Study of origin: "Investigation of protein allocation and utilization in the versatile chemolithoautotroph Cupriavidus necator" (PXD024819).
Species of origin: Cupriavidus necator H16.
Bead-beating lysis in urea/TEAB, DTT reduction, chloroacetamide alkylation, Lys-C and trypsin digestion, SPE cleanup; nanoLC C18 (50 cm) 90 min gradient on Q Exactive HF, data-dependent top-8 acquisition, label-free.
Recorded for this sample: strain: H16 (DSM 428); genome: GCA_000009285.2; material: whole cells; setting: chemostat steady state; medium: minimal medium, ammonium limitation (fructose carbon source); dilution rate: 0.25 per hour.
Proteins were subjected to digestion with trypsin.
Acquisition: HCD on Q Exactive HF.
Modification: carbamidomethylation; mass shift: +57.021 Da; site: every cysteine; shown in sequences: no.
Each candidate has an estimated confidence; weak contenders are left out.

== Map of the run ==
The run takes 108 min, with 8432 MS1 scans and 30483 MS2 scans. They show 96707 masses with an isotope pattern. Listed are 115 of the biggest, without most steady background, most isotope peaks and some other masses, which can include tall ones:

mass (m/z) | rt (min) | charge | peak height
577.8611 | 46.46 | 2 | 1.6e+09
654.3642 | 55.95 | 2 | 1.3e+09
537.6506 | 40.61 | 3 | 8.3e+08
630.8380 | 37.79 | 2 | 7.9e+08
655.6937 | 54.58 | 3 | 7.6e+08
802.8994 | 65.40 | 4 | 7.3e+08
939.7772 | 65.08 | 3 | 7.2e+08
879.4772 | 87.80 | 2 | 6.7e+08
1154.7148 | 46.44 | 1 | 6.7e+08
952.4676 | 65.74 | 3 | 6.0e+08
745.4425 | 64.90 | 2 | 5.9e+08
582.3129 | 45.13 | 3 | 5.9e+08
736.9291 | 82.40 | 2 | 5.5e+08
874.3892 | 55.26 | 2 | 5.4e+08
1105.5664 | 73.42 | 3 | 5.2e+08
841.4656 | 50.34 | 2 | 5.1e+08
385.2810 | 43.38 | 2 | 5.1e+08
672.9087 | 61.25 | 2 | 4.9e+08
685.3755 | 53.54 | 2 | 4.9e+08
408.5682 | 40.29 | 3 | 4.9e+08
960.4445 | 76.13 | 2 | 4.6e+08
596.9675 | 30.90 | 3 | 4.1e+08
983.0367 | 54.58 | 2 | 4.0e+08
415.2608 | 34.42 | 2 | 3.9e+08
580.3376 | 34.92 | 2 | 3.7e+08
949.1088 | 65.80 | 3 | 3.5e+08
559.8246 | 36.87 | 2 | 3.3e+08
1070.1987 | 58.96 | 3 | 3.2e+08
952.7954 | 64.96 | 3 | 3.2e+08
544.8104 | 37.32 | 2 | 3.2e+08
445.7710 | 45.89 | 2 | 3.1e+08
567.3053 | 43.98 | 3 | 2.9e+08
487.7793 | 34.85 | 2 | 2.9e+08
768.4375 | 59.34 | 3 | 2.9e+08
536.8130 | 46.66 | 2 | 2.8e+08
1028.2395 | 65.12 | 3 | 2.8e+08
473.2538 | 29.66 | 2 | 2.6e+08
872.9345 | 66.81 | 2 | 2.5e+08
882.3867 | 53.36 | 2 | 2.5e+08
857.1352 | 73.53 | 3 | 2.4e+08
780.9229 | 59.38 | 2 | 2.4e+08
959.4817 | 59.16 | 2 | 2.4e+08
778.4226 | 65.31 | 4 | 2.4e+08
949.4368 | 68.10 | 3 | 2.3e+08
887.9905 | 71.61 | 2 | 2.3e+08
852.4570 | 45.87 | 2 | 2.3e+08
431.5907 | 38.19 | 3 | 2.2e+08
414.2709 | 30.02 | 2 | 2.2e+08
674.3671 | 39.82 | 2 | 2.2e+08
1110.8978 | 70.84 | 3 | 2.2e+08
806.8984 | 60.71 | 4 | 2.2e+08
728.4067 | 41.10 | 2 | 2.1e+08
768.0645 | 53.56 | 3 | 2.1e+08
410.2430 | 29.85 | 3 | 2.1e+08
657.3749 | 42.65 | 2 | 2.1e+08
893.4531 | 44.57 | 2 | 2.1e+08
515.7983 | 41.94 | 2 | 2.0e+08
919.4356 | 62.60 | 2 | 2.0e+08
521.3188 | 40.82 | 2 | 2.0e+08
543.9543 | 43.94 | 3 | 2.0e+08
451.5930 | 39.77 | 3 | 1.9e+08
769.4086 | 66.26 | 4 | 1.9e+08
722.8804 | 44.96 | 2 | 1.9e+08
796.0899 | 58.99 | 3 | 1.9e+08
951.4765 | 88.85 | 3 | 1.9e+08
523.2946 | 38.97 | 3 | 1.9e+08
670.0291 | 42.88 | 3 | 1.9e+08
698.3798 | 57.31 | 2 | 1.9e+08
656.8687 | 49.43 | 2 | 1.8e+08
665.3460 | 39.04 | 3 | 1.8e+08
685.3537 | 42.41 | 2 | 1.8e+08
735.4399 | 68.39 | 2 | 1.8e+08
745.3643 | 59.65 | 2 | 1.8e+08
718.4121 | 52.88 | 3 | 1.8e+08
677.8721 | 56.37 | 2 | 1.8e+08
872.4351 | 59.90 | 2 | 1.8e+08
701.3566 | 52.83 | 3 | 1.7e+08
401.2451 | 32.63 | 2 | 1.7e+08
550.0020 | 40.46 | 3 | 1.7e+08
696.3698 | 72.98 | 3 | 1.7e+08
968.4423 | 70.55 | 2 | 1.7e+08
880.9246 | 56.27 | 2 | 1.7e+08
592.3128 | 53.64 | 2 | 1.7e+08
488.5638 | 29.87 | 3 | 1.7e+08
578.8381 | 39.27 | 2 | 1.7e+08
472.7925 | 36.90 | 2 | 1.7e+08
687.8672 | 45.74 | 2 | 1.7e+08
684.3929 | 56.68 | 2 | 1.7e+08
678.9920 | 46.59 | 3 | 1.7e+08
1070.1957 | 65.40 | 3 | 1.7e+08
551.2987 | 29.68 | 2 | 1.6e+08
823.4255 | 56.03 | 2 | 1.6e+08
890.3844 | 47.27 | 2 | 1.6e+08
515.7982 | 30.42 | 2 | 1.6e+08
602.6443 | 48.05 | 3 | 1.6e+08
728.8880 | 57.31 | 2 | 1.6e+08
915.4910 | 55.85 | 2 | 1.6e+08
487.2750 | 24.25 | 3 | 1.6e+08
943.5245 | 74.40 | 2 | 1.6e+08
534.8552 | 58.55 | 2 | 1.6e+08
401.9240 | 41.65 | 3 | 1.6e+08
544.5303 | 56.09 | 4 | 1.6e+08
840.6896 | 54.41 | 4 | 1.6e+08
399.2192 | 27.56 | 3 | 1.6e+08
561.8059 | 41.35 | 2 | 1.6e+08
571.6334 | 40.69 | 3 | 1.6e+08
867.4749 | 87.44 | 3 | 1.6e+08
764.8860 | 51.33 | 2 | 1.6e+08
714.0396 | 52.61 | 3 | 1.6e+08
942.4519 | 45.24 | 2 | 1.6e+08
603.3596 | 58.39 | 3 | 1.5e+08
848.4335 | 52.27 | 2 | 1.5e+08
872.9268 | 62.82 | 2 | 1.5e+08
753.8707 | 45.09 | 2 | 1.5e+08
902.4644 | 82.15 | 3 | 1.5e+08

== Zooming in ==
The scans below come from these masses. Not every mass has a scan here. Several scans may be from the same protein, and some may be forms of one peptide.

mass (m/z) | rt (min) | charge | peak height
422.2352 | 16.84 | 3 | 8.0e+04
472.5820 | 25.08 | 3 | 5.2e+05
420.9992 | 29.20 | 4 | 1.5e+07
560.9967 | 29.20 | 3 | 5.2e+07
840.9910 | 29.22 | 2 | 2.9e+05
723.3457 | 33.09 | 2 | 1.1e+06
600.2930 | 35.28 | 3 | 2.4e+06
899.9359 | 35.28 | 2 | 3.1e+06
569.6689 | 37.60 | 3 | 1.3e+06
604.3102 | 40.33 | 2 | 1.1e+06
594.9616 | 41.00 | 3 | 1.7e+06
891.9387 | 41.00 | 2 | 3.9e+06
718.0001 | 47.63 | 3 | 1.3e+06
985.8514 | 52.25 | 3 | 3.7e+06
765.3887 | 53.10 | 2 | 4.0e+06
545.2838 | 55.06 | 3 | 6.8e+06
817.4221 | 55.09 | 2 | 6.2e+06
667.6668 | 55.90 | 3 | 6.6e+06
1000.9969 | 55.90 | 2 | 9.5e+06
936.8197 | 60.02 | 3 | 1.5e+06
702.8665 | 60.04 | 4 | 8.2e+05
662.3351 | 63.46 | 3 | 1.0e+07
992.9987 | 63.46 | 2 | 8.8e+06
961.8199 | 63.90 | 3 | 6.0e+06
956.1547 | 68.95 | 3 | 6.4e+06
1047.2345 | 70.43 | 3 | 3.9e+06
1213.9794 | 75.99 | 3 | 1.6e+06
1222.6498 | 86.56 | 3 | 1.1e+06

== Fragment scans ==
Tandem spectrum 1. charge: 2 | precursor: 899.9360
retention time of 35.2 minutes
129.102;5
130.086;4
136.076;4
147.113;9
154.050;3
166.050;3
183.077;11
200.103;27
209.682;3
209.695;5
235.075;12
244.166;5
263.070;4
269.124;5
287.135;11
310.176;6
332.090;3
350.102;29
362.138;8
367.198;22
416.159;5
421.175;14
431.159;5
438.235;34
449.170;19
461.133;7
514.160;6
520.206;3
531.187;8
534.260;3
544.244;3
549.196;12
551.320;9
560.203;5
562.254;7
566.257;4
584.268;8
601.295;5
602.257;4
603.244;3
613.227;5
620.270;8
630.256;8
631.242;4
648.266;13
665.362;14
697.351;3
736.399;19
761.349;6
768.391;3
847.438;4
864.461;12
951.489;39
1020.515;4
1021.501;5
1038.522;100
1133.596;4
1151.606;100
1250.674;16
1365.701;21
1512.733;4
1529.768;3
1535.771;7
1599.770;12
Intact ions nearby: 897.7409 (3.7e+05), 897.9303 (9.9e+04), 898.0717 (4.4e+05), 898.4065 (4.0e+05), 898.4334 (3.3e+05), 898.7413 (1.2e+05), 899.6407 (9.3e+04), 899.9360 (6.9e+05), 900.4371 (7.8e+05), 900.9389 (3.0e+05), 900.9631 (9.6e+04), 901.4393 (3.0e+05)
Assignments:
147.113  y1 +K
310.176  y2 +Y
367.198  y3 +G
438.235  y4 +A
551.320  y5 +I
665.362  y6 +N
736.399  y7 +A
864.461  y8 +Q
951.489  y9 +S
1038.522  y10 +S
1151.606  y11 +L
1250.674  y12 +V
1365.701  y13 +D
1512.733  y14 +M(ox)
1599.770  y15 +S
200.103  b2 +AQ
287.135  b3 +S
549.196  b5 +M(ox)D
648.266  b6 +V
761.349  b7 +L
129.102  y1-H2O
130.086  y1-NH3
847.438  y8-NH3
1020.515  y10-H2O
1021.501  y10-NH3
1133.596  y11-H2O
1535.771  y15-CH4SO
183.077  b2-NH3
269.124  b3-H2O
416.159  b4-H2O
531.187  b5-H2O
584.268  b6-CH4SO
630.256  b6-H2O
631.242  b6-NH3
697.351  b7-CH4SO
620.270  a6
235.075  int(SM(ox))
263.070  int(M(ox)D)
332.090  int(SM(ox)D-H2O)
350.102  int(SM(ox)D)
362.138  int(M(ox)DV)
449.170  int(SM(ox)DV)
136.076  imm. Y
Match: AQSM(ox)DVLSSQANIAGYK
Chance of being right: 0.99
Other candidates: none in contention

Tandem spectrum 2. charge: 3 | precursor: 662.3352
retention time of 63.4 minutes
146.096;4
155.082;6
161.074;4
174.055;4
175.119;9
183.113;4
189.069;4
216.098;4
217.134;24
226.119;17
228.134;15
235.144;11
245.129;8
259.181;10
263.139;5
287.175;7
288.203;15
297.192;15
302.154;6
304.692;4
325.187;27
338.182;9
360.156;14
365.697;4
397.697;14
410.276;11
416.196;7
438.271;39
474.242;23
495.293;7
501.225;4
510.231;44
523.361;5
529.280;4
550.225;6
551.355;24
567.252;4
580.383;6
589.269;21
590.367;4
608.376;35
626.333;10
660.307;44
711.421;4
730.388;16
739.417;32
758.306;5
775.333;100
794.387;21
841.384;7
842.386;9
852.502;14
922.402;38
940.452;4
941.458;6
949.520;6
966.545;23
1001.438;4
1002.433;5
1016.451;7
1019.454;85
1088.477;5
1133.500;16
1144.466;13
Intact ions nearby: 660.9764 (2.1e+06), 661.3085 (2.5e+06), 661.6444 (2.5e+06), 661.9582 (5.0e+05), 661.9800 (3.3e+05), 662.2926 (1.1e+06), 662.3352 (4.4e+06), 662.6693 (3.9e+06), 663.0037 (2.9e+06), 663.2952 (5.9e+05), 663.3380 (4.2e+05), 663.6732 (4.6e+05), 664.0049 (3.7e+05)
Assignments:
175.119  y1 +R
474.242  y4 +NNA
589.269  y5 +D
660.307  y6 +A
775.333  y7 +D
922.402  y8 +F
1019.454  y9 +P
510.231  y9 2+
1133.500  y10 +N
567.252  y10 2+
155.082  b2 +PG
226.119  b3 +A
325.187  b4 +V
438.271  b5 +L
551.355  b6 +I
608.376  b7 +G
739.417  b8 +M
852.502  b9 +L
966.545  b10 +N
758.306  y7-NH3
1001.438  y9-H2O
1002.433  y9-NH3
501.225  y9-H2O 2+
590.367  b7-H2O
949.520  b10-NH3
297.192  a4
410.276  a5
523.361  a6
580.383  a7
711.421  a8
161.074  int(GM-CO)
189.069  int(GM)
217.134  int(PF-CO)
228.134  int(LN)
245.129  int(PF)
302.154  int(IGM)
360.156  int(PFD)
416.196  int(GMLN)
Match: PGAVLIGMLNPFDADNNAR
Chance of being right: 0.99
Other candidates: none in contention

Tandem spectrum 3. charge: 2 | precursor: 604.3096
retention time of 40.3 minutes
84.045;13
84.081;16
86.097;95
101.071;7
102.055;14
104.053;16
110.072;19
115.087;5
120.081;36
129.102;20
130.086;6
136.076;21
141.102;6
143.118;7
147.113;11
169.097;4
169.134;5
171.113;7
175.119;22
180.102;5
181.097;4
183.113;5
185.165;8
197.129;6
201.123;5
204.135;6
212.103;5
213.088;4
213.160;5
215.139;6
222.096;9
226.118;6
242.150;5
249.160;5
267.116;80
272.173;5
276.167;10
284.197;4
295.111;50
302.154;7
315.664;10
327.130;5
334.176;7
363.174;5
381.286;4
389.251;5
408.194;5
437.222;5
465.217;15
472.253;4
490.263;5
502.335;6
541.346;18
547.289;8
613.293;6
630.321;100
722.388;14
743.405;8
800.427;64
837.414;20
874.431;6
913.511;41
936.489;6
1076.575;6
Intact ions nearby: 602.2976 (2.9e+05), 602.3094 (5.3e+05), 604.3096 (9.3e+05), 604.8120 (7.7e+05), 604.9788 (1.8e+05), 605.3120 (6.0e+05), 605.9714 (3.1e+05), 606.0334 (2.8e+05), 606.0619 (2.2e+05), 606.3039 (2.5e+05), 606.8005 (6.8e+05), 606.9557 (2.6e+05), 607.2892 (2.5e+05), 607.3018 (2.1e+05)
Assignments:
175.119  y1 +R
276.167  y2 +T
630.321  y5 +PQE
315.664  y5 2+
743.405  y6 +I
800.427  y7 +G
913.511  y8 +I
1076.575  y9 +Y
295.111  b2 +MY
408.194  b3 +I
465.217  b4 +G
613.293  y5-NH3
267.116  a2
437.222  a4
143.118  int(IG-CO)
171.113  int(IG)
226.118  int(PQ)
284.197  int(IGI)
334.176  int(YIG)
84.045  imm. E-H2O
86.097  imm. L/I
101.071  imm. Q
102.055  imm. E
104.053  imm. M
136.076  imm. Y
Match: MYIGIPQETR
Chance of being right: 0.99
Other candidates: none in contention

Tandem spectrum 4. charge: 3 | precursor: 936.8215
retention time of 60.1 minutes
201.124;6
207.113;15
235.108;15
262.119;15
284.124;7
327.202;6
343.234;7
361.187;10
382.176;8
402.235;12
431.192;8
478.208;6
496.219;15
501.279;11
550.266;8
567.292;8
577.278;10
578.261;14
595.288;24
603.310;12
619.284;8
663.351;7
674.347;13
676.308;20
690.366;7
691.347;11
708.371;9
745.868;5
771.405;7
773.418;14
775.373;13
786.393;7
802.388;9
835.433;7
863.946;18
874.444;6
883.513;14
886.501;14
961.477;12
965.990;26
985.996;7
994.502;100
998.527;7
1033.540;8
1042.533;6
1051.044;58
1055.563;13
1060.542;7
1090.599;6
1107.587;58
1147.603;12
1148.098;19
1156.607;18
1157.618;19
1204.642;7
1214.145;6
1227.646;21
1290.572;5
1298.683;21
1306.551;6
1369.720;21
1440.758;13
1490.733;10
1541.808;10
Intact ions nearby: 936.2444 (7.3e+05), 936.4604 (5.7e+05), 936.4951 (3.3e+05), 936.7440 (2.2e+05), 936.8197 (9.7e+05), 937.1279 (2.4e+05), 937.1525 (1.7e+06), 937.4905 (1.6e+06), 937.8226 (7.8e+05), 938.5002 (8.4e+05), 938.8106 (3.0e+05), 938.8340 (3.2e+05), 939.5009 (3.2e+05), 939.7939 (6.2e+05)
Assignments:
343.234  y3 +PVK
883.513  y7
1055.563  y9 +GD
1156.607  y10 +T
1227.646  y11 +A
1298.683  y12 +A
1369.720  y13 +A
1440.758  y14 +A
1541.808  y15 +T
771.405  y15 2+
835.433  y17 2+ +GA
863.946  y18 2+ +G
965.990  y20 2+ +GF
994.502  y21 2+ +G
1051.044  y22 2+ +L
1107.587  y23 2+ +L
1214.145  y25 2+ +NV
235.108  b2 +SF
382.176  b3 +F
496.219  b4 +N
595.288  b5 +V
708.371  b6 +L
985.996  y21-NH3 2+
1042.533  y22-NH3 2+
478.208  b4-H2O
577.278  b5-H2O
578.261  b5-NH3
690.366  b6-H2O
691.347  b6-NH3
207.113  a2
567.292  a5
262.119  int(FN)
327.202  int(NVL)
361.187  int(FNV)
1157.618  y10 isotope
Match: SFFNVLLGGFGGATAAAATGDQQQRPVK
Chance of being right: 0.99
Other candidates: none in contention

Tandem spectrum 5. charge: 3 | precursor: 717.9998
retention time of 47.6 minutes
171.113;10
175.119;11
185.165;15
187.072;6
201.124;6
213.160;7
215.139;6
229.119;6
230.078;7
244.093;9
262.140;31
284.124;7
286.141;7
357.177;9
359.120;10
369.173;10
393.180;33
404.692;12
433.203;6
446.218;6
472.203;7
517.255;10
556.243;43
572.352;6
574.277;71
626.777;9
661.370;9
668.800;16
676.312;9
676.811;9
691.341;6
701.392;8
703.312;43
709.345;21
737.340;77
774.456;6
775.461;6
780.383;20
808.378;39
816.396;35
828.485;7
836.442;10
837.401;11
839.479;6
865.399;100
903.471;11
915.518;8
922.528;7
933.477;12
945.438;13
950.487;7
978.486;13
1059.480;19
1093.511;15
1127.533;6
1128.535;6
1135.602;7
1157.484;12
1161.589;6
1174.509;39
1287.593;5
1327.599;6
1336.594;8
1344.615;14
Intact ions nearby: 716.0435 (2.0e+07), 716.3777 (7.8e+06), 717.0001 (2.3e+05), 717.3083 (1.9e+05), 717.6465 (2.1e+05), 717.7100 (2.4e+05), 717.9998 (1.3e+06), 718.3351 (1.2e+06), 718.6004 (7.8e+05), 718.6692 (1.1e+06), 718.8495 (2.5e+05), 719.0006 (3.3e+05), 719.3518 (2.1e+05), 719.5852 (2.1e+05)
Assignments:
262.140  y2 +DK
393.180  y3 +M
556.243  y4 +Y
703.312  y5 +F
816.396  y6 +L
945.438  y7 +E
1059.480  y8 +N
1174.509  y9 +D
1287.593  y10 +L
1344.615  y11 +G
446.218  b4
517.255  b5 +A
574.277  b6 +G
737.340  b7 +Y
369.173  b7 2+
808.378  b8 +A
404.692  b8 2+
865.399  b9 +G
433.203  b9 2+
978.486  b10 +L
1093.511  b11 +D
1336.594  b13 +NE
668.800  b13 2+
1157.484  y9-NH3
1327.599  y11-NH3
709.345  a7
780.383  a8
837.401  a9
950.487  a10
171.113  int(GL)
201.124  int(LD-CO)
229.119  int(LD)
230.078  int(DN)
244.093  int(NE)
286.141  int(GLD)
357.177  int(NEL)
359.120  int(DNE)
472.203  int(LDNE)
Match: RSMAAGYAGLDNELFYMDK
Chance of being right: 0.99
Other candidates: none in contention

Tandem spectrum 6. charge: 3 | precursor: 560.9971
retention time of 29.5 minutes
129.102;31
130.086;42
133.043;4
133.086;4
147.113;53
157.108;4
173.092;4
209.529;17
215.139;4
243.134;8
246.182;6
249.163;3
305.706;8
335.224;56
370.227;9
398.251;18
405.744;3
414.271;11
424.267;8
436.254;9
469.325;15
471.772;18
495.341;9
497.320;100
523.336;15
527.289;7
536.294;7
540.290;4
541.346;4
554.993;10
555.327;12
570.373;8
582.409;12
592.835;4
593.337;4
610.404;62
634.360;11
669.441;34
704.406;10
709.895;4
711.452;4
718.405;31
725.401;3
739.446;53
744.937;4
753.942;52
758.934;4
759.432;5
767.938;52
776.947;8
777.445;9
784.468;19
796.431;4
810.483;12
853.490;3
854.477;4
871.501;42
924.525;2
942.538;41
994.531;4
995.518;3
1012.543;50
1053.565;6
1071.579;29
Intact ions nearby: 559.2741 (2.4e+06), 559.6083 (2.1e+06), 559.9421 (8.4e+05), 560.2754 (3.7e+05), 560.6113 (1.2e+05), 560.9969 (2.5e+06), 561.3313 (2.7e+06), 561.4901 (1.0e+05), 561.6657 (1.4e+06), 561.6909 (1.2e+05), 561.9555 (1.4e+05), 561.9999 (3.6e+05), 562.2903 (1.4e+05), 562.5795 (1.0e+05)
Assignments:
147.113  y1 +K
246.182  y2 +V
414.271  y4 +PA
570.373  y5 +R
669.441  y6 +V
335.224  y6 2+
784.468  y7 +D
871.501  y8 +S
436.254  y8 2+
942.538  y9 +A
471.772  y9 2+
1071.579  y10 +E
536.294  y10 2+
592.835  y11 2+ +I
398.251  b4
497.320  b5 +V
249.163  b5 2+
610.404  b6 +I
305.706  b6 2+
739.446  b7 +E
370.227  b7 2+
810.483  b8 +A
405.744  b8 2+
1012.543  b10 +SD
634.360  b12 2+ +VR
718.405  b14 2+ +PA
767.938  b15 2+ +V
129.102  y1-H2O
130.086  y1-NH3
853.490  y8-H2O
854.477  y8-NH3
924.525  y9-H2O
1053.565  y10-H2O
527.289  y10-H2O 2+
753.942  y15-H2O 2+
994.531  b10-H2O
995.518  b10-NH3
709.895  b14-NH3 2+
758.934  b15-H2O 2+
759.432  b15-NH3 2+
469.325  a5
582.409  a6
711.452  a7
554.993  prec-H2O 3+
555.327  prec-NH3 3+
215.139  int(IE-CO)
243.134  int(IE)
424.267  int(VRPA)
593.337  y11 2+ isotope
Match: RLGAVIEASDVRPAVK
Chance of being right: 0.99
Other candidates: none in contention

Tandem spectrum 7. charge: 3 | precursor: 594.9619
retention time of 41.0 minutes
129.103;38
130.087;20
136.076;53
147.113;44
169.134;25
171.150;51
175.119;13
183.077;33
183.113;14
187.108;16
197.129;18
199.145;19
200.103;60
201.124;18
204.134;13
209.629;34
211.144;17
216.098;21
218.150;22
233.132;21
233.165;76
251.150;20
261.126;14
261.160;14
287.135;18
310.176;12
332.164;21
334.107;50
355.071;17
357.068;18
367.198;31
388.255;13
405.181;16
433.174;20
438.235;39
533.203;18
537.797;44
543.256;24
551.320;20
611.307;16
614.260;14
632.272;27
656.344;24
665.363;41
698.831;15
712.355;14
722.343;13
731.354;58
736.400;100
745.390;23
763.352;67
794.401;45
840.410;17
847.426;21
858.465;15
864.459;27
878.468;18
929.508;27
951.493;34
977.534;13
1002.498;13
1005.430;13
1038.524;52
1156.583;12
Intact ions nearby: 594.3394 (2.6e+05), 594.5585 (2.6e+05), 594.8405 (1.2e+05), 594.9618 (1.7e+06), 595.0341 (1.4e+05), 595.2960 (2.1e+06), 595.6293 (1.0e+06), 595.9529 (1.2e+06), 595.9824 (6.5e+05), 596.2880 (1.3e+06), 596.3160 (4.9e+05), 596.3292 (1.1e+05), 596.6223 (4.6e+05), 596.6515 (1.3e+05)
Relative to scan 1, this peptide measures about 15.99 Da lighter. Shared peaks include scan 1's y3, y4, y5, y6, y7, y8, y9 and y10. Moved by the same mass: that scan's b5 to 533.203, b6 to 632.272.
Assignments:
147.113  y1 +K
310.176  y2 +Y
367.198  y3 +G
438.235  y4 +A
551.320  y5 +I
665.363  y6 +N
736.400  y7 +A
864.459  y8 +Q
951.493  y9 +S
1038.524  y10 +S
200.103  b2 +AQ
287.135  b3 +S
533.203  b5 +MD
632.272  b6 +V
129.103  y1-H2O
130.087  y1-NH3
847.426  y8-NH3
183.077  b2-NH3
614.260  b6-H2O
334.107  int(SMD)
433.174  int(SMDV)
136.076  imm. Y
Match: AQSMDVLSSQANIAGYK
Chance of being right: 0.99
Other candidates: none in contention

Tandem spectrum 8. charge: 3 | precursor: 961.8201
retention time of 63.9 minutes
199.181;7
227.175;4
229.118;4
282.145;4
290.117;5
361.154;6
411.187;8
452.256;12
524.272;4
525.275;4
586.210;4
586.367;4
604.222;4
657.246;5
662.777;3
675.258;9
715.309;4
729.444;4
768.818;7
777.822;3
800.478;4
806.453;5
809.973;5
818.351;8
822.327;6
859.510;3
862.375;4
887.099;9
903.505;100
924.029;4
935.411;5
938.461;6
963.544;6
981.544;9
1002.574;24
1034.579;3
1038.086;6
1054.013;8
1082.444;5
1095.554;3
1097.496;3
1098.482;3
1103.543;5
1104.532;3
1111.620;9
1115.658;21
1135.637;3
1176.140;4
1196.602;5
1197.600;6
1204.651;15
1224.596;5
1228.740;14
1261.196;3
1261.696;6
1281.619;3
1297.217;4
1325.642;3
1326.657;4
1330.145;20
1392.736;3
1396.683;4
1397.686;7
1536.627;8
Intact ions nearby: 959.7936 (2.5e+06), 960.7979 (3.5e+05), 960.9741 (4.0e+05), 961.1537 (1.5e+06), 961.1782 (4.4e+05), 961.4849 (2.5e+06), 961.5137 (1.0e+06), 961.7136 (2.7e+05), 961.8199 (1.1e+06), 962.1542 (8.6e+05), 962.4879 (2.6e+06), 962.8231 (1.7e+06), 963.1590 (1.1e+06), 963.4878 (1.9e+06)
Assignments:
586.367  y6
806.453  y8 +GY
903.505  y9 +P
452.256  y9 2+
1002.574  y10 +V
1115.658  y11 +I
1228.740  y12 +I
604.222  b7
675.258  b8 +A
822.327  b9 +F
935.411  b10 +L
1082.444  b11 +M(ox)
586.210  b7-H2O
657.246  b8-H2O
1536.627  b16-H2O
199.181  int(II-CO)
227.175  int(II)
Match: SGSADDAAFLM(ox)GNAETVIIVPGYGLAVAR picked at isotope +2
Chance of being right: 0.90
Other candidates: none in contention

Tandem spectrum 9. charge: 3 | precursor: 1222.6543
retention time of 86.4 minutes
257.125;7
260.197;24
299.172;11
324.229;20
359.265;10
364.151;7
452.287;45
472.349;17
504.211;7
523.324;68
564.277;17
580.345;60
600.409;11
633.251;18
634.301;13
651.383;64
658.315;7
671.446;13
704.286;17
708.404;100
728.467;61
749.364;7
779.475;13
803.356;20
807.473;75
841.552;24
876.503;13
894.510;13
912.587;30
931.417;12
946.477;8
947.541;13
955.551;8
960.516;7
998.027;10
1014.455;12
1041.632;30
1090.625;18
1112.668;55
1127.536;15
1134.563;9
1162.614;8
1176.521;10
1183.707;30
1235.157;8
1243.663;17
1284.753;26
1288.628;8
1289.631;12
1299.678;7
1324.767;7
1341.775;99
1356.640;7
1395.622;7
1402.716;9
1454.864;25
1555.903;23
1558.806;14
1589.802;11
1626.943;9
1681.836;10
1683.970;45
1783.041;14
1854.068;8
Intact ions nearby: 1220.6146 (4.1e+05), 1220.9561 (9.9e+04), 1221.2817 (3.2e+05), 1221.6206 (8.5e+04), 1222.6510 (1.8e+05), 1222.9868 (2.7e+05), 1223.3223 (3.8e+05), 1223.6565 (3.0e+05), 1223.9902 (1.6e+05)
Assignments:
260.197  y2 +LK
359.265  y3 +V
472.349  y4 +L
600.409  y5 +Q
671.446  y6 +A
728.467  y7 +G
841.552  y8 +L
912.587  y9 +A
1041.632  y10 +E
1112.668  y11 +A
1183.707  y12 +A
1284.753  y13 +T
1341.775  y14 +G
1454.864  y15 +I
1555.903  y16 +T
1626.943  y17 +A
1683.970  y18 +G
1783.041  y19 +V
1854.068  y20 +A
1243.663  y26 2+
324.229  b3 +(+26)-VVV
452.287  b4 +Q
523.324  b5 +A
580.345  b6 +G
651.383  b7 +A
708.404  b8 +G
807.473  b9 +V
894.510  b10 +S
1235.157  y26-NH3 2+
1162.614  b13-H2O
779.475  a9
257.125  int(QAG)
299.172  int(VQA)
364.151  int(AYE)
504.211  int(PDGAY)
633.251  int(PDGAYE)
Match: (+26)-VVVQAGAGVSASQPDGAYEAVGATIGTAAEALGAQLVLK
Chance of being right: 0.90
Other candidates: none in contention

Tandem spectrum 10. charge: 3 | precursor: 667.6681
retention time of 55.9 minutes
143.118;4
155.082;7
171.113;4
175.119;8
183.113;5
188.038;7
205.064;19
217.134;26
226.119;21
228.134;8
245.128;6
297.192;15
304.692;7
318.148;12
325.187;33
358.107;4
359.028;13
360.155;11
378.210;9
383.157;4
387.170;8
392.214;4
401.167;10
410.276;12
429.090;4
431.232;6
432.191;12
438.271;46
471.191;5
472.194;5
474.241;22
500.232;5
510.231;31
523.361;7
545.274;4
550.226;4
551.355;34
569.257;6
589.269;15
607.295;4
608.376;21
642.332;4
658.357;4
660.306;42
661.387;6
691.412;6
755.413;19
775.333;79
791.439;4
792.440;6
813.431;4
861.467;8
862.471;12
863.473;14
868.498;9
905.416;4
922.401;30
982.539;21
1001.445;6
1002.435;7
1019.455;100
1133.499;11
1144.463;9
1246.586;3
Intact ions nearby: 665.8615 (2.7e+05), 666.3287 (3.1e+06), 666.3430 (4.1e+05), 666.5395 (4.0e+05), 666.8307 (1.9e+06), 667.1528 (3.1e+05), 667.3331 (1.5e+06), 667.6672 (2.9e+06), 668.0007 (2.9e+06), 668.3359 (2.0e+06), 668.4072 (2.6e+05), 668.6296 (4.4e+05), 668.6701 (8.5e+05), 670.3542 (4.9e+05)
Against scan 2, this peptide measures about 16.00 Da heavier. Recurring here: scan 2's y4, y5, y6, y7, y8, y9, y9 2+ and y10. Moved by the same mass: that scan's b8 to 755.413, b9 to 868.498, b10 to 982.539.
Assignments:
175.119  y1 +R
474.241  y4 +NNA
589.269  y5 +D
660.306  y6 +A
775.333  y7 +D
922.401  y8 +F
1019.455  y9 +P
510.231  y9 2+
1133.499  y10 +N
1246.586  y11 +L
155.082  b2 +PG
226.119  b3 +A
325.187  b4 +V
438.271  b5 +L
551.355  b6 +I
608.376  b7 +G
755.413  b8 +M(ox)
868.498  b9 +L
982.539  b10 +N
1001.445  y9-H2O
1002.435  y9-NH3
691.412  b8-CH4SO
297.192  a4
410.276  a5
523.361  a6
143.118  int(AV-CO)
171.113  int(AV)
205.064  int(GM(ox))
217.134  int(PF-CO)
228.134  int(LN)
245.128  int(PF)
318.148  int(IGM(ox))
360.155  int(PFD)
431.232  int(LIGM(ox))
432.191  int(GM(ox)LN)
Match: PGAVLIGM(ox)LNPFDADNNAR
Chance of being right: 0.99
Other candidates: none in contention

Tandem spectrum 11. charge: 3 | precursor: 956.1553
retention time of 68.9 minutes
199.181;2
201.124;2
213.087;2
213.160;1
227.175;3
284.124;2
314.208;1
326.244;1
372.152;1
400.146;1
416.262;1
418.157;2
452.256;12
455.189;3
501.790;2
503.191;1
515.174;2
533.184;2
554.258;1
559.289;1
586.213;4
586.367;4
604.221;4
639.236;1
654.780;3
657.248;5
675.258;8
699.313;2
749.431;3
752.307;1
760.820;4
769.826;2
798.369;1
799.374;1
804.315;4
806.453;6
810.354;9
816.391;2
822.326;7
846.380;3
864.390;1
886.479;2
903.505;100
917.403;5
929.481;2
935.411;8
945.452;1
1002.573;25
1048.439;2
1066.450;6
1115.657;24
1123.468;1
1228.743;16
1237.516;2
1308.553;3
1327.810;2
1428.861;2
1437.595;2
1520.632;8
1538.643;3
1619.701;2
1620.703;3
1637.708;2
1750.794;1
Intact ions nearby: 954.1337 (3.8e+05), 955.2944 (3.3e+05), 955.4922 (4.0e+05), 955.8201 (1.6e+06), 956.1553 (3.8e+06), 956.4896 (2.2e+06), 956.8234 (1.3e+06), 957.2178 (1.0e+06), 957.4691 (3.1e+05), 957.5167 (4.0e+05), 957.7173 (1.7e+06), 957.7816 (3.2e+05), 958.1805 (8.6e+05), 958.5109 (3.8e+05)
Assignments:
416.262  y4
586.367  y6 +GL
749.431  y7 +Y
806.453  y8 +G
903.505  y9 +P
452.256  y9 2+
1002.573  y10 +V
501.790  y10 2+
1115.657  y11 +I
1228.743  y12 +I
1327.810  y13 +V
1428.861  y14 +T
418.157  b5
533.184  b6 +D
604.221  b7 +A
675.258  b8 +A
822.326  b9 +F
935.411  b10 +L
1066.450  b11 +M
1123.468  b12 +G
1237.516  b13 +N
1308.553  b14 +A
1437.595  b15 +E
1538.643  b16 +T
1637.708  b17 +V
1750.794  b18 +I
886.479  y9-NH3
400.146  b5-H2O
515.174  b6-H2O
586.213  b7-H2O
657.248  b8-H2O
804.315  b9-H2O
917.403  b10-H2O
1048.439  b11-H2O
1520.632  b16-H2O
1619.701  b17-H2O
199.181  int(II-CO)
201.124  int(TV)
213.160  int(VI)
227.175  int(II)
314.208  int(TVI)
326.244  int(VII)
372.152  int(GNAE)
559.289  int(PGYGLA)
1620.703  b17-H2O isotope
Match: SGSADDAAFLMGNAETVIIVPGYGLAVAR picked at isotope +1
Chance of being right: 0.99
Other candidates: none in contention

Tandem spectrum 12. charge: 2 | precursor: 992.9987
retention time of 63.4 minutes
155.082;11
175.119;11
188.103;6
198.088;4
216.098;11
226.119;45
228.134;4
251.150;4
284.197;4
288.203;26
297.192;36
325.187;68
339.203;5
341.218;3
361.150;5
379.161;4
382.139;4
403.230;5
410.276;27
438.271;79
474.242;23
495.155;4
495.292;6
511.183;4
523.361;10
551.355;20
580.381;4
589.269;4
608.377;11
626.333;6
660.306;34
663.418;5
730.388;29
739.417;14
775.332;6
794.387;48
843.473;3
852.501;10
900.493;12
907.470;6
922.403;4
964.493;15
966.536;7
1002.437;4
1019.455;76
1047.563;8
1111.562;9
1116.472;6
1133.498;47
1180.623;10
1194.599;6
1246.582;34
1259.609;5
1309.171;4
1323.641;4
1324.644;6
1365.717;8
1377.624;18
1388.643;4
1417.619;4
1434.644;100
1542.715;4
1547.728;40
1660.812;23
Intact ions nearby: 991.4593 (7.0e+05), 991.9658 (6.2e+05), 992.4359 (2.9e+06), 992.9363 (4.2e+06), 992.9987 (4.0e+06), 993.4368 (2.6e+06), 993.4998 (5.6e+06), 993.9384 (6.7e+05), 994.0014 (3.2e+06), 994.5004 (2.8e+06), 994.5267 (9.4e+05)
The same neutral mass as scan 2, in a different charge state and at about the same time. Shared peaks include that scan's y1, y4, y5, y6, y7, y8, y9 and y10.
Assignments:
175.119  y1 +R
474.242  y4 +NNA
589.269  y5 +D
660.306  y6 +A
775.332  y7 +D
922.403  y8 +F
1019.455  y9 +P
1133.498  y10 +N
1246.582  y11 +L
1377.624  y12 +M
1434.644  y13 +G
1547.728  y14 +I
1660.812  y15 +L
155.082  b2 +PG
226.119  b3 +A
325.187  b4 +V
438.271  b5 +L
551.355  b6 +I
608.377  b7 +G
739.417  b8 +M
852.501  b9 +L
966.536  b10 +N
1002.437  y9-NH3
1116.472  y10-NH3
1417.619  y13-NH3
297.192  a4
410.276  a5
523.361  a6
580.381  a7
228.134  int(LN)
284.197  int(AVL)
341.218  int(GAVL)
Match: PGAVLIGMLNPFDADNNAR
Chance of being right: 0.99
Other candidates: none in contention

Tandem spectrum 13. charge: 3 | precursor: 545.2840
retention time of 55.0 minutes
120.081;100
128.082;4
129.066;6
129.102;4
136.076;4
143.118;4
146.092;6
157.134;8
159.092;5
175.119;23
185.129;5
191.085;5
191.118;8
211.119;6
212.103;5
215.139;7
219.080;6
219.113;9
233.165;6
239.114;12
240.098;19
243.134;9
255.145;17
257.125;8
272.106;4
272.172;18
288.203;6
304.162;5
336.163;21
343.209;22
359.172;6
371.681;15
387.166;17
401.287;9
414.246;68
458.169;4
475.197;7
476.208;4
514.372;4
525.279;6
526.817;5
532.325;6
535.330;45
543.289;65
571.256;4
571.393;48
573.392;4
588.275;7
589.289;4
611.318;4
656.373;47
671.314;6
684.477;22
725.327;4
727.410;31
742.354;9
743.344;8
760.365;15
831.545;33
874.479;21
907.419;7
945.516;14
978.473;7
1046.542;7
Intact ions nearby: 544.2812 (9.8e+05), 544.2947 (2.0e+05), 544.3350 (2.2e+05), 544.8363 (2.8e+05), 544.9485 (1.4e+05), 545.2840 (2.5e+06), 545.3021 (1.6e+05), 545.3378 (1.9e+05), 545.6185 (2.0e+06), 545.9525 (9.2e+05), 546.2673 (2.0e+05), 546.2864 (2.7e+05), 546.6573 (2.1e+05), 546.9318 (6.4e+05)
Assignments:
175.119  y1 +R
272.172  y2 +P
343.209  y3 +A
414.246  y4 +A
543.289  y5 +E
656.373  y6 +L
727.410  y7 +A
874.479  y8 +F
945.516  y9 +A
219.080  b2 +MS
475.197  b5 +AAN
760.365  b8 +ITA
978.473  b10 +FA
255.145  y2-NH3
525.279  y5-H2O
272.106  b3-H2O
458.169  b5-NH3
571.256  b6-NH3
671.314  b7-H2O
742.354  b8-H2O
743.344  b8-NH3
191.085  a2
157.134  int(AL-CO)
185.129  int(AL)
191.118  int(AF-CO)
215.139  int(IT)
219.113  int(AF)
243.134  int(LE)
257.125  int(AAN)
120.081  imm. F
Match: MSAANITAFALEAAPR
Chance of being right: 0.99
Other candidates: none in contention

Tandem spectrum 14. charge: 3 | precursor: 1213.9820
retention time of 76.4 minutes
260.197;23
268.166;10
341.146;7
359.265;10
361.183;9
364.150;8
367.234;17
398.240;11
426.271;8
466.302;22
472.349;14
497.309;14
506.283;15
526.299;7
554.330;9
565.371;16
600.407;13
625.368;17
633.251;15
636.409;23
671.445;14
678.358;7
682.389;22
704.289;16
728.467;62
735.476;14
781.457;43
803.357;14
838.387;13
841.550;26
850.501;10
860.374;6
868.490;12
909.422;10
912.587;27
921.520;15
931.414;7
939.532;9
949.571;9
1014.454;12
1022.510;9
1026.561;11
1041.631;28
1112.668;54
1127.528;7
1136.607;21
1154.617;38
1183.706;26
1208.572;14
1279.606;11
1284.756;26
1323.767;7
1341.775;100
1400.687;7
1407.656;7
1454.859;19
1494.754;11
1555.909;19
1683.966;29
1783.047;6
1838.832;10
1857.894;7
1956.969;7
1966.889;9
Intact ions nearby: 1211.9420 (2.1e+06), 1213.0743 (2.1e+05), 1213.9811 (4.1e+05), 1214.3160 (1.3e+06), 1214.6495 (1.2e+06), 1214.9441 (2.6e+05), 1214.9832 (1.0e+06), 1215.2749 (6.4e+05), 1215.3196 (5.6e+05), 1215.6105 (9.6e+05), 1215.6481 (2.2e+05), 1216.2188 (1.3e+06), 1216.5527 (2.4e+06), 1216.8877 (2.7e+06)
Compared with scan 9, the neutral mass is about 26.02 Da lighter. Recurring here: that scan's y11, y12, y13, y14, y15, y16, y18 and y19. Moved by the same mass: that scan's b4 to 426.271, b5 to 497.309, b6 to 554.330, b7 to 625.368, b8 to 682.389.
Assignments:
260.197  y2 +LK
359.265  y3 +V
472.349  y4 +L
600.407  y5 +Q
671.445  y6 +A
728.467  y7 +G
841.550  y8 +L
912.587  y9 +A
1041.631  y10 +E
1112.668  y11 +A
1183.706  y12 +A
1284.756  y13 +T
1341.775  y14 +G
1454.859  y15 +I
1555.909  y16 +T
1683.966  y18 +GA
1783.047  y19 +V
426.271  b4
497.309  b5 +A
554.330  b6 +G
625.368  b7 +A
682.389  b8 +G
781.457  b9 +V
868.490  b10 +S
939.532  b11 +A
1026.561  b12 +S
1154.617  b13 +Q
1494.754  b17
1857.894  b20 +YEA
1956.969  b21 +V
1323.767  y14-H2O
921.520  b11-H2O
1136.607  b13-H2O
341.146  int(QPD)
364.150  int(AYE)
398.240  int(VVQA)
633.251  int(PDGAYE)
Match: VVVQAGAGVSASQPDGAYEAVGATIGTAAEALGAQLVLK
Chance of being right: 0.99
Other candidates: none in contention

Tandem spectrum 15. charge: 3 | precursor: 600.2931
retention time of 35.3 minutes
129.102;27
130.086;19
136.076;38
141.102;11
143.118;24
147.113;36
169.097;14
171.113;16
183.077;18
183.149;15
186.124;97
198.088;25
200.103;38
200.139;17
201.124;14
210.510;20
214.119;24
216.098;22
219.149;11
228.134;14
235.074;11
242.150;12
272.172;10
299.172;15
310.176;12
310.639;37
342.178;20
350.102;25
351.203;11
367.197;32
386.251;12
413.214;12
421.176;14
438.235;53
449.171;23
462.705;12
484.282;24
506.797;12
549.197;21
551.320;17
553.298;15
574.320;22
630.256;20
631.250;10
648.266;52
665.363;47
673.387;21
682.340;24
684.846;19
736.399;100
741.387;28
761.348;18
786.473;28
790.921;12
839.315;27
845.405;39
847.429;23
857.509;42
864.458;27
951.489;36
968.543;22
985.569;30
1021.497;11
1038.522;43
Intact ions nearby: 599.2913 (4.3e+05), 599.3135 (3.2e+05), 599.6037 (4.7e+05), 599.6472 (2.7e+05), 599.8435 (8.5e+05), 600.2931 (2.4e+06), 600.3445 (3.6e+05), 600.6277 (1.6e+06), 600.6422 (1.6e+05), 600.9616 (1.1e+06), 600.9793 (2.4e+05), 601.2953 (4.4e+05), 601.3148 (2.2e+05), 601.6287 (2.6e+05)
Same neutral mass as scan 1, at another charge and at about the same time. Shared peaks include scan 1's y3, y4, y5, y6, y7, y8, y9 and y10.
Assignments:
147.113  y1 +K
310.176  y2 +Y
367.197  y3 +G
438.235  y4 +A
551.320  y5 +I
665.363  y6 +N
736.399  y7 +A
864.458  y8 +Q
951.489  y9 +S
1038.522  y10 +S
200.103  b2 +AQ
549.197  b5 +SM(ox)D
648.266  b6 +V
761.348  b7 +L
129.102  y1-H2O
130.086  y1-NH3
847.429  y8-NH3
1021.497  y10-NH3
183.077  b2-NH3
630.256  b6-H2O
198.088  int(QS-H2O)
200.139  int(NI-CO)
201.124  int(LS)
216.098  int(QS)
228.134  int(NI)
235.074  int(SM(ox))
242.150  int(IAG)
299.172  int(ANI)
350.102  int(SM(ox)D)
449.171  int(SM(ox)DV)
136.076  imm. Y
Match: AQSM(ox)DVLSSQANIAGYK
Chance of being right: 0.99
Other candidates: none in contention
Probable co-eluting peptide: NVQALVENLAK/2 at m/z 599.84, with b2 214.119, b3 342.178, b4 413.214, y5 574.320, y6 673.387, y7 786.473, y8 857.509, y9 985.569

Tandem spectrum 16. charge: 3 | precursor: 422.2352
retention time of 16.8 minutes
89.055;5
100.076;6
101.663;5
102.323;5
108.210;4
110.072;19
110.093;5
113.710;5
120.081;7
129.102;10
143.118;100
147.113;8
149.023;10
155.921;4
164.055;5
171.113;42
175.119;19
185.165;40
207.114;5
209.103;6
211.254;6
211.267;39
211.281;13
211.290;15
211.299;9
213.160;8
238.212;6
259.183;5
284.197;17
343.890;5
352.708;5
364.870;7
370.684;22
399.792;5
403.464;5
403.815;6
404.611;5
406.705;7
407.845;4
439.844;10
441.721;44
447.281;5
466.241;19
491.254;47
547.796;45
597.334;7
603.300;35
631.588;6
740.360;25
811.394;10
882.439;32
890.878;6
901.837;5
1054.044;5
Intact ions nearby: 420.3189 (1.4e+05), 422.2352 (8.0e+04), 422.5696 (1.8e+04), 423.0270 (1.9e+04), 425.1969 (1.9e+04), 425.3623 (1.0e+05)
Assignments:
175.119  y1 +R
466.241  y3 +YQ
603.300  y4 +H
740.360  y5 +H
370.684  y5 2+
811.394  y6 +A
882.439  y7 +A
441.721  y7 2+
491.254  y8 2+ +V
547.796  y9 2+ +L
597.334  y10 2+ +V
171.113  b2 +AV
284.197  b3 +L
143.118  a2
185.165  int(VL-CO)
209.103  int(AH)
213.160  int(VL)
110.072  imm. H
Match: AVLVAAHHYQR
Chance of being right: 0.99
Other candidates: none in contention

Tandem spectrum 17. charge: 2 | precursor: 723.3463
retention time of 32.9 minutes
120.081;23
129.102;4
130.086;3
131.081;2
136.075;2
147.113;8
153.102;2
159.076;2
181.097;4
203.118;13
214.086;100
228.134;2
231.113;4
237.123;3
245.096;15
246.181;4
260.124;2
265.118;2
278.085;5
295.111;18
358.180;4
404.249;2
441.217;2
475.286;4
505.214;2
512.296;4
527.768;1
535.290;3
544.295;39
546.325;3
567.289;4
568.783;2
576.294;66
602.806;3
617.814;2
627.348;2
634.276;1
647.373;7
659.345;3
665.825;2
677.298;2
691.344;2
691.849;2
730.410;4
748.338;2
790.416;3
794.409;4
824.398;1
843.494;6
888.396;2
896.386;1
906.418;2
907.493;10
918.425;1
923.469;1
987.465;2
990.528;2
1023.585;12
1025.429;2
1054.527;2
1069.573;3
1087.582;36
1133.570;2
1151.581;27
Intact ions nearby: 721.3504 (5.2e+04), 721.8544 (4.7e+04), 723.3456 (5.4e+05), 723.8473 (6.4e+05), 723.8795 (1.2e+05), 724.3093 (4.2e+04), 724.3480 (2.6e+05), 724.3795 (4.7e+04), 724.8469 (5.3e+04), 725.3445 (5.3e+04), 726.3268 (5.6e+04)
Assignments:
147.113  y1 +K
246.181  y2 +V
404.249  y4 +GT
475.286  y5 +A
546.325  y6 +A
647.373  y7 +T
1054.527  y10 +MLM(diox)
527.768  y10 2+
1151.581  y11 +P
576.294  y11 2+
295.111  b2 +FM(ox)
129.102  y1-H2O
130.086  y1-NH3
1133.570  y11-H2O
567.289  y11-H2O 2+
231.113  b2-CH4SO
691.344  prec-CH4SO 2+
505.214  int(PMLM(diox))
677.298  int(PMLM(diox)TA)
120.081  imm. F
691.849  prec-CH4SO 2+ isotope
Match: FM(ox)PMLM(diox)TAAGTVK
Chance of being right: 0.55
Other candidates: FM(ox)PM(diox)LMTAAGTVK (0.35)

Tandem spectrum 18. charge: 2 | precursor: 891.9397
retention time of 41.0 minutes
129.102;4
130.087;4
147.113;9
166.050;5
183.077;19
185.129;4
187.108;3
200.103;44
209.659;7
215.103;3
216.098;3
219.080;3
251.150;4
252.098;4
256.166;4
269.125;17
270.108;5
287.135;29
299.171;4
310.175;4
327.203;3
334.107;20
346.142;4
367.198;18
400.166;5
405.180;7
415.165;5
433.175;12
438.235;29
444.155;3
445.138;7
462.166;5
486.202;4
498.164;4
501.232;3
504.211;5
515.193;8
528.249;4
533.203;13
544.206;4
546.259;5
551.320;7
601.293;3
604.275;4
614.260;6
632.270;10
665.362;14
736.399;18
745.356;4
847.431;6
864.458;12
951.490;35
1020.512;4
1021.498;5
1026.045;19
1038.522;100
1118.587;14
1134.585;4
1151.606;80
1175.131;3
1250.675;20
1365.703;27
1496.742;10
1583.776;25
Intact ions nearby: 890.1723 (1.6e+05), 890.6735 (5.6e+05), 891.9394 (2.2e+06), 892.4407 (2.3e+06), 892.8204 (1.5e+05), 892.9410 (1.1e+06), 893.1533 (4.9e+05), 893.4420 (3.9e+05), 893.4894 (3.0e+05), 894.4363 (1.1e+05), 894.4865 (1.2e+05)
Same neutral mass as scan 7, at another charge and at about the same time. The peaks in common include scan 7's y3, y4, y5, y6, y7, y8, y9 and y10.
Assignments:
147.113  y1 +K
310.175  y2 +Y
367.198  y3 +G
438.235  y4 +A
551.320  y5 +I
665.362  y6 +N
736.399  y7 +A
864.458  y8 +Q
951.490  y9 +S
1038.522  y10 +S
1151.606  y11 +L
1250.675  y12 +V
1365.703  y13 +D
1496.742  y14 +M
1583.776  y15 +S
200.103  b2 +AQ
287.135  b3 +S
533.203  b5 +MD
632.270  b6 +V
745.356  b7 +L
129.102  y1-H2O
130.087  y1-NH3
847.431  y8-NH3
1020.512  y10-H2O
1021.498  y10-NH3
1134.585  y11-NH3
183.077  b2-NH3
269.125  b3-H2O
270.108  b3-NH3
400.166  b4-H2O
515.193  b5-H2O
614.260  b6-H2O
604.275  a6
185.129  int(IA)
187.108  int(DV-CO)
215.103  int(DV)
216.098  int(QS)
219.080  int(SM)
299.171  int(ANI)
334.107  int(SMD)
346.142  int(MDV)
433.175  int(SMDV)
462.166  int(QSMD)
Match: AQSMDVLSSQANIAGYK
Chance of being right: 0.99
Other candidates: none in contention

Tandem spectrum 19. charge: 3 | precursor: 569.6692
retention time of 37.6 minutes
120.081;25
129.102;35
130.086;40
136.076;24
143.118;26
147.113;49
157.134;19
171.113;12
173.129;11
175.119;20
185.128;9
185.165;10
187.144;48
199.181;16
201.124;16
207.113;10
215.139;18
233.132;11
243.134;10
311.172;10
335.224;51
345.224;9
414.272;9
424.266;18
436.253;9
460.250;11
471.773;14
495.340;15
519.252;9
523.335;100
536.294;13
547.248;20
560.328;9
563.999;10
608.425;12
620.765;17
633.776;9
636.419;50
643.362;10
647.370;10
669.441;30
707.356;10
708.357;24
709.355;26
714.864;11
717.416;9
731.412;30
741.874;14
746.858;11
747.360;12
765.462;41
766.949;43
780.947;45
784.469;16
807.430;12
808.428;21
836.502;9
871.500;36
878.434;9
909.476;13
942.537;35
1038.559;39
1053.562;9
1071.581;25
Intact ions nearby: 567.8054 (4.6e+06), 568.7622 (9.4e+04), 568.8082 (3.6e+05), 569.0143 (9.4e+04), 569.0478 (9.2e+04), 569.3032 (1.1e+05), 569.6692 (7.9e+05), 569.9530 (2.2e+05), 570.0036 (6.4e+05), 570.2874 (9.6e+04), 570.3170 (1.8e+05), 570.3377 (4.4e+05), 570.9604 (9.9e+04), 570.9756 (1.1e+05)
Relative to scan 6, this peptide measures about 26.02 Da heavier. The peaks in common include that scan's y6 2+, y7, y8, y8 2+, y9, y9 2+, y10 and y10 2+. Shifted by that mass: scan 6's b4 to 424.266, b5 to 523.335, b6 to 636.419, b7 to 765.462, b8 to 836.502.
Assignments:
147.113  y1 +K
414.272  y4 +PAV
669.441  y6 +VR
335.224  y6 2+
784.469  y7 +D
871.500  y8 +S
436.253  y8 2+
942.537  y9 +A
471.773  y9 2+
1071.581  y10 +E
536.294  y10 2+
424.266  b4
523.335  b5 +V
636.419  b6 +I
765.462  b7 +E
836.502  b8 +A
1038.559  b10 +SD
647.370  b12 2+ +VR
731.412  b14 2+ +PA
780.947  b15 2+ +V
129.102  y1-H2O
130.086  y1-NH3
1053.562  y10-H2O
495.340  a5
608.425  a6
563.999  prec-NH3 3+
143.118  int(LG-CO)
171.113  int(LG)
215.139  int(IE-CO)
243.134  int(IE)
Match: (+26)-RLGAVIEASDVRPAVK
Chance of being right: 0.70
Other candidates: another sequence or form (0.30)

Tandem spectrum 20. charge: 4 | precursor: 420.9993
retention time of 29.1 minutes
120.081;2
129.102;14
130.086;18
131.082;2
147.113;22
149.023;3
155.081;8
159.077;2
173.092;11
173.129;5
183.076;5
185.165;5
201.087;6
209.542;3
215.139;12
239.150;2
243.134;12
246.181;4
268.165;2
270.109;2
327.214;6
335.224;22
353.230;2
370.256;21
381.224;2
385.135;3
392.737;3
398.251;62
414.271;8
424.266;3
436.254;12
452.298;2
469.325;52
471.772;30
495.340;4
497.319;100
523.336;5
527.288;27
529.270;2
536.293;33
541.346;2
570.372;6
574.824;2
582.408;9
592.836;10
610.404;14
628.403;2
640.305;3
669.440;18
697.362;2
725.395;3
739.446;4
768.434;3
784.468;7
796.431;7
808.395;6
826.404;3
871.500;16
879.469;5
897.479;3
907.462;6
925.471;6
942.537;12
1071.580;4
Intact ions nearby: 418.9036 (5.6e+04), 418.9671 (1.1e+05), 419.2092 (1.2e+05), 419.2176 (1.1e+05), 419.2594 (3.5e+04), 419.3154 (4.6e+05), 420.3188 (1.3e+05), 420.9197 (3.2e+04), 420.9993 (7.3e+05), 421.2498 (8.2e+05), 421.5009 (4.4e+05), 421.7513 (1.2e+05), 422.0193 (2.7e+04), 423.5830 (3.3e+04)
Same neutral mass as scan 6, in a different charge state and at about the same time. Recurring here: scan 6's y7, y8, y8 2+, y9, y9 2+, y10, y10 2+ and y11 2+.
Assignments:
147.113  y1 +K
246.181  y2 +V
414.271  y4 +PA
570.372  y5 +R
669.440  y6 +V
335.224  y6 2+
784.468  y7 +D
392.737  y7 2+
871.500  y8 +S
436.254  y8 2+
942.537  y9 +A
471.772  y9 2+
1071.580  y10 +E
536.293  y10 2+
592.836  y11 2+ +I
327.214  b3 +RLG
398.251  b4 +A
497.319  b5 +V
610.404  b6 +I
739.446  b7 +E
129.102  y1-H2O
130.086  y1-NH3
527.288  y10-H2O 2+
381.224  b4-NH3
370.256  a4
469.325  a5
582.408  a6
131.082  int(AS-CO)
159.077  int(AS)
173.092  int(EA-CO)
183.076  int(EA-H2O)
201.087  int(EA)
215.139  int(IE-CO)
243.134  int(IE)
268.165  int(PAV)
353.230  int(VRP)
424.266  int(VRPA)
Match: RLGAVIEASDVRPAVK
Chance of being right: 0.99
Other candidates: none in contention

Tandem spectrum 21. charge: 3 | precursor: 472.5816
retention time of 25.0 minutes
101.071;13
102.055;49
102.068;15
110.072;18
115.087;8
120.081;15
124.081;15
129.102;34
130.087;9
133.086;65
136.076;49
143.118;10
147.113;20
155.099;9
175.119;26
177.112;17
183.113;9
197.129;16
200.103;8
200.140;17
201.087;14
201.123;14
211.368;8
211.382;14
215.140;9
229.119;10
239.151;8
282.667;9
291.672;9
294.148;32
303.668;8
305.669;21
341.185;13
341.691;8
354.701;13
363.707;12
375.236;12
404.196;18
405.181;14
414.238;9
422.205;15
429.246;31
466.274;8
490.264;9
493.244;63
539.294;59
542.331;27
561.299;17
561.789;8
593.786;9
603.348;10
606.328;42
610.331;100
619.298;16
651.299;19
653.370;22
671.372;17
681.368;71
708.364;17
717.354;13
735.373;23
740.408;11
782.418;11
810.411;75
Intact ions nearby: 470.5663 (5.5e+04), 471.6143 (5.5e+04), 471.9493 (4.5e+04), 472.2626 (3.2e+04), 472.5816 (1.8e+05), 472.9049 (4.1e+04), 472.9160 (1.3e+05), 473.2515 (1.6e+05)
Assignments:
147.113  y1 +K
294.148  y2 +M(ox)
422.205  y3 +Q
493.244  y4 +A
606.328  y5 +L
303.668  y5 2+
735.373  y6 +E
539.294  b5
610.331  b6 +A
305.669  b6 2+
681.368  b7 +A
341.185  b7 2+
810.411  b8 +E
129.102  y1-H2O
130.087  y1-NH3
404.196  y3-H2O
405.181  y3-NH3
429.246  y4-CH4SO
542.331  y5-CH4SO
671.372  y6-CH4SO
717.354  y6-H2O
239.151  b2-NH3
120.081  b2-NH3 2+
653.370  a7
782.418  a8
200.103  int(AQ)
201.087  int(AE)
101.071  imm. Q
102.055  imm. E
Match: VRAPDAAELAQM(ox)K
Chance of being right: 0.90
Other candidates: none in contention

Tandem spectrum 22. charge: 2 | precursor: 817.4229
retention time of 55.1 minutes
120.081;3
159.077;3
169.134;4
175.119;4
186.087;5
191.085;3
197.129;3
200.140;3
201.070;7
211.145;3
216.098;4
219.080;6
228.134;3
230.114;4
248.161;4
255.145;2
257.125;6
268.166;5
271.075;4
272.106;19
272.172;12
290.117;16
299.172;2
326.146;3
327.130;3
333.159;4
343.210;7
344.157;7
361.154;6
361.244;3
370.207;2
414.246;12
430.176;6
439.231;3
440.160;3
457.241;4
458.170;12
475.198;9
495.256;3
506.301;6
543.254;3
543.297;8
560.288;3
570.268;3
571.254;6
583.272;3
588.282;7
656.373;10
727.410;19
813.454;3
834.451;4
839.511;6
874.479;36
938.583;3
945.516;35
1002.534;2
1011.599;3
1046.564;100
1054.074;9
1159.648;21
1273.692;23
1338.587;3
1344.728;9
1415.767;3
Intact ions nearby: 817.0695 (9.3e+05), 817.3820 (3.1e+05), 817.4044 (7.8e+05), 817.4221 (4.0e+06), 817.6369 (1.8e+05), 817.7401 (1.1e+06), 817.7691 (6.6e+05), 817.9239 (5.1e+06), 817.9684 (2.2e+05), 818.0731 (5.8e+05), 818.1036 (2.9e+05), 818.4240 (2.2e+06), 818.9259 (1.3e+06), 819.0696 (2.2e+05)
Same neutral mass as scan 13, in a different charge state and at about the same time. The peaks in common include scan 13's y1, y2, y3, y4, y6, y7, y8 and y9.
Assignments:
175.119  y1 +R
272.172  y2 +P
343.210  y3 +A
414.246  y4 +A
656.373  y6 +LE
727.410  y7 +A
874.479  y8 +F
945.516  y9 +A
1046.564  y10 +T
1159.648  y11 +I
1273.692  y12 +N
1344.728  y13 +A
1415.767  y14 +A
219.080  b2 +MS
290.117  b3 +A
361.154  b4 +A
475.198  b5 +N
588.282  b6 +I
255.145  y2-NH3
201.070  b2-H2O
272.106  b3-H2O
458.170  b5-NH3
570.268  b6-H2O
571.254  b6-NH3
191.085  a2
333.159  a4
560.288  a6
159.077  int(SA)
186.087  int(AN)
200.140  int(NI-CO)
228.134  int(NI)
230.114  int(SAA)
257.125  int(AAN)
299.172  int(ANI)
344.157  int(SAAN)
370.207  int(AANI)
120.081  imm. F
Match: MSAANITAFALEAAPR
Chance of being right: 0.99
Other candidates: none in contention

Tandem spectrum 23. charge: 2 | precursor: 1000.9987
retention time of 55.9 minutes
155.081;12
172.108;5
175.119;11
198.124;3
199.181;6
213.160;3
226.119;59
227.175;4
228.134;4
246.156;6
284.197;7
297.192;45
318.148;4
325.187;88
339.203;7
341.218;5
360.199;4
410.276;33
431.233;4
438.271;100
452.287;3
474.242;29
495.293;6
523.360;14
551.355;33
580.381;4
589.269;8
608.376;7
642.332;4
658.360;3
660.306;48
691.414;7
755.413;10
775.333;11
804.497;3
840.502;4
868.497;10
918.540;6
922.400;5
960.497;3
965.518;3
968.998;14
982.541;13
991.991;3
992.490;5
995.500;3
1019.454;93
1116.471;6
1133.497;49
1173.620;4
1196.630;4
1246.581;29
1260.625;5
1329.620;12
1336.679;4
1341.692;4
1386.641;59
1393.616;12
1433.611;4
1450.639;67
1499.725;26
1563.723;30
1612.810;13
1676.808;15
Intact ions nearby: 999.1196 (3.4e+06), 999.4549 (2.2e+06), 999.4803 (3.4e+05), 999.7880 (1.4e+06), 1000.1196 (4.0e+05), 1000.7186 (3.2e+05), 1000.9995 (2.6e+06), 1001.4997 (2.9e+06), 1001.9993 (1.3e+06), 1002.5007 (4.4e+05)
The same neutral mass as scan 10, in a different charge state and at about the same time. Shared peaks include scan 10's y4, y5, y6, y7, y8, y9, y10 and y11.
Assignments:
175.119  y1 +R
246.156  y2 +A
360.199  y3 +N
474.242  y4 +N
589.269  y5 +D
660.306  y6 +A
775.333  y7 +D
922.400  y8 +F
1019.454  y9 +P
1133.497  y10 +N
1246.581  y11 +L
1393.616  y12 +M(ox)
1450.639  y13 +G
1563.723  y14 +I
1676.808  y15 +L
155.081  b2 +PG
226.119  b3 +A
325.187  b4 +V
438.271  b5 +L
551.355  b6 +I
608.376  b7 +G
755.413  b8 +M(ox)
868.497  b9 +L
982.541  b10 +N
1341.692  b13 +PFD
1116.471  y10-NH3
1329.620  y12-CH4SO
1386.641  y13-CH4SO
1433.611  y13-NH3
1499.725  y14-CH4SO
1612.810  y15-CH4SO
691.414  b8-CH4SO
804.497  b9-CH4SO
918.540  b10-CH4SO
965.518  b10-NH3
198.124  a3
297.192  a4
410.276  a5
523.360  a6
580.381  a7
840.502  a9
968.998  prec-CH4SO 2+
991.991  prec-H2O 2+
992.490  prec-NH3 2+
199.181  int(LI-CO)
213.160  int(VL)
227.175  int(LI)
228.134  int(LN)
284.197  int(AVL)
318.148  int(IGM(ox))
341.218  int(GAVL)
431.233  int(LIGM(ox))
Match: PGAVLIGM(ox)LNPFDADNNAR
Chance of being right: 0.99
Other candidates: none in contention

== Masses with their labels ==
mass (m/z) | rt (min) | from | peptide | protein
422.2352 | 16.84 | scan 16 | AVLVAAHHYQR | pntAa3
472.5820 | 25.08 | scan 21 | VRAPDAAELAQM(ox)K | -
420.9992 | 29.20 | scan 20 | RLGAVIEASDVRPAVK | pntAa3
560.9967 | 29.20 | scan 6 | RLGAVIEASDVRPAVK | pntAa3
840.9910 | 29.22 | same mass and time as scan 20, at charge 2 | RLGAVIEASDVRPAVK | pntAa3
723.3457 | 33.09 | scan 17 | FM(ox)PMLM(diox)TAAGTVK (site uncertain) | pntAa3
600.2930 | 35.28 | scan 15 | AQSM(ox)DVLSSQANIAGYK | pntAa3
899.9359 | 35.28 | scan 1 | AQSM(ox)DVLSSQANIAGYK | pntAa3
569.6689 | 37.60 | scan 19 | (+26)-RLGAVIEASDVRPAVK (uncertain) | pntAa3, if the peptide is right
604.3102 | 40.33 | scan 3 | MYIGIPQETR | pntAa3
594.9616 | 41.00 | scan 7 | AQSMDVLSSQANIAGYK | pntAa3
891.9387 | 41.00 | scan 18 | AQSMDVLSSQANIAGYK | pntAa3
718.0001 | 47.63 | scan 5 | RSMAAGYAGLDNELFYMDK | pntB3
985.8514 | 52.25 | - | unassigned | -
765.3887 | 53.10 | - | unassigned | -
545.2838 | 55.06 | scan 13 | MSAANITAFALEAAPR | pntAa3
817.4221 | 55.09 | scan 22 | MSAANITAFALEAAPR | pntAa3
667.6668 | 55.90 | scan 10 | PGAVLIGM(ox)LNPFDADNNAR | pntAa3
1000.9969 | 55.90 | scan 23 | PGAVLIGM(ox)LNPFDADNNAR | pntAa3
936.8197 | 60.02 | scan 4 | SFFNVLLGGFGGATAAAATGDQQQRPVK | pntB3
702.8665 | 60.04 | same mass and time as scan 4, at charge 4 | SFFNVLLGGFGGATAAAATGDQQQRPVK | pntB3
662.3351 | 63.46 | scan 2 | PGAVLIGMLNPFDADNNAR | pntAa3
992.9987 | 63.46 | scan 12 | PGAVLIGMLNPFDADNNAR | pntAa3
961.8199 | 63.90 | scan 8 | SGSADDAAFLM(ox)GNAETVIIVPGYGLAVAR picked at isotope +2 | pntB3
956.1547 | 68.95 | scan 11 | SGSADDAAFLMGNAETVIIVPGYGLAVAR picked at isotope +1 | pntB3
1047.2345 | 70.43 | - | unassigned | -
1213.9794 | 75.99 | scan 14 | VVVQAGAGVSASQPDGAYEAVGATIGTAAEALGAQLVLK | pntAa3
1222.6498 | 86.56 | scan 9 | (+26)-VVVQAGAGVSASQPDGAYEAVGATIGTAAEALGAQLVLK | pntAa3

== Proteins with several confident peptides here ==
- Scans 1, 2, 3, 6, 7, 9, 10, 12, 13, 14, 15, 16, 17, 18, 20, 22 and 23: 8 peptides of NAD(P) transhydrogenase subunit alpha part 1 (pntAa3, Q0K718). These scans cover residues 1-10, 33-71, 85-119, 123-163 and 185-200 of its 373 residues. Scan 19 may belong here too.
- Scans 4, 5, 8 and 11: 3 peptides of NAD(P) transhydrogenase subunit beta (pntB3, Q0K715). These scans cover residues 292-348 and 452-470 of its 490 residues.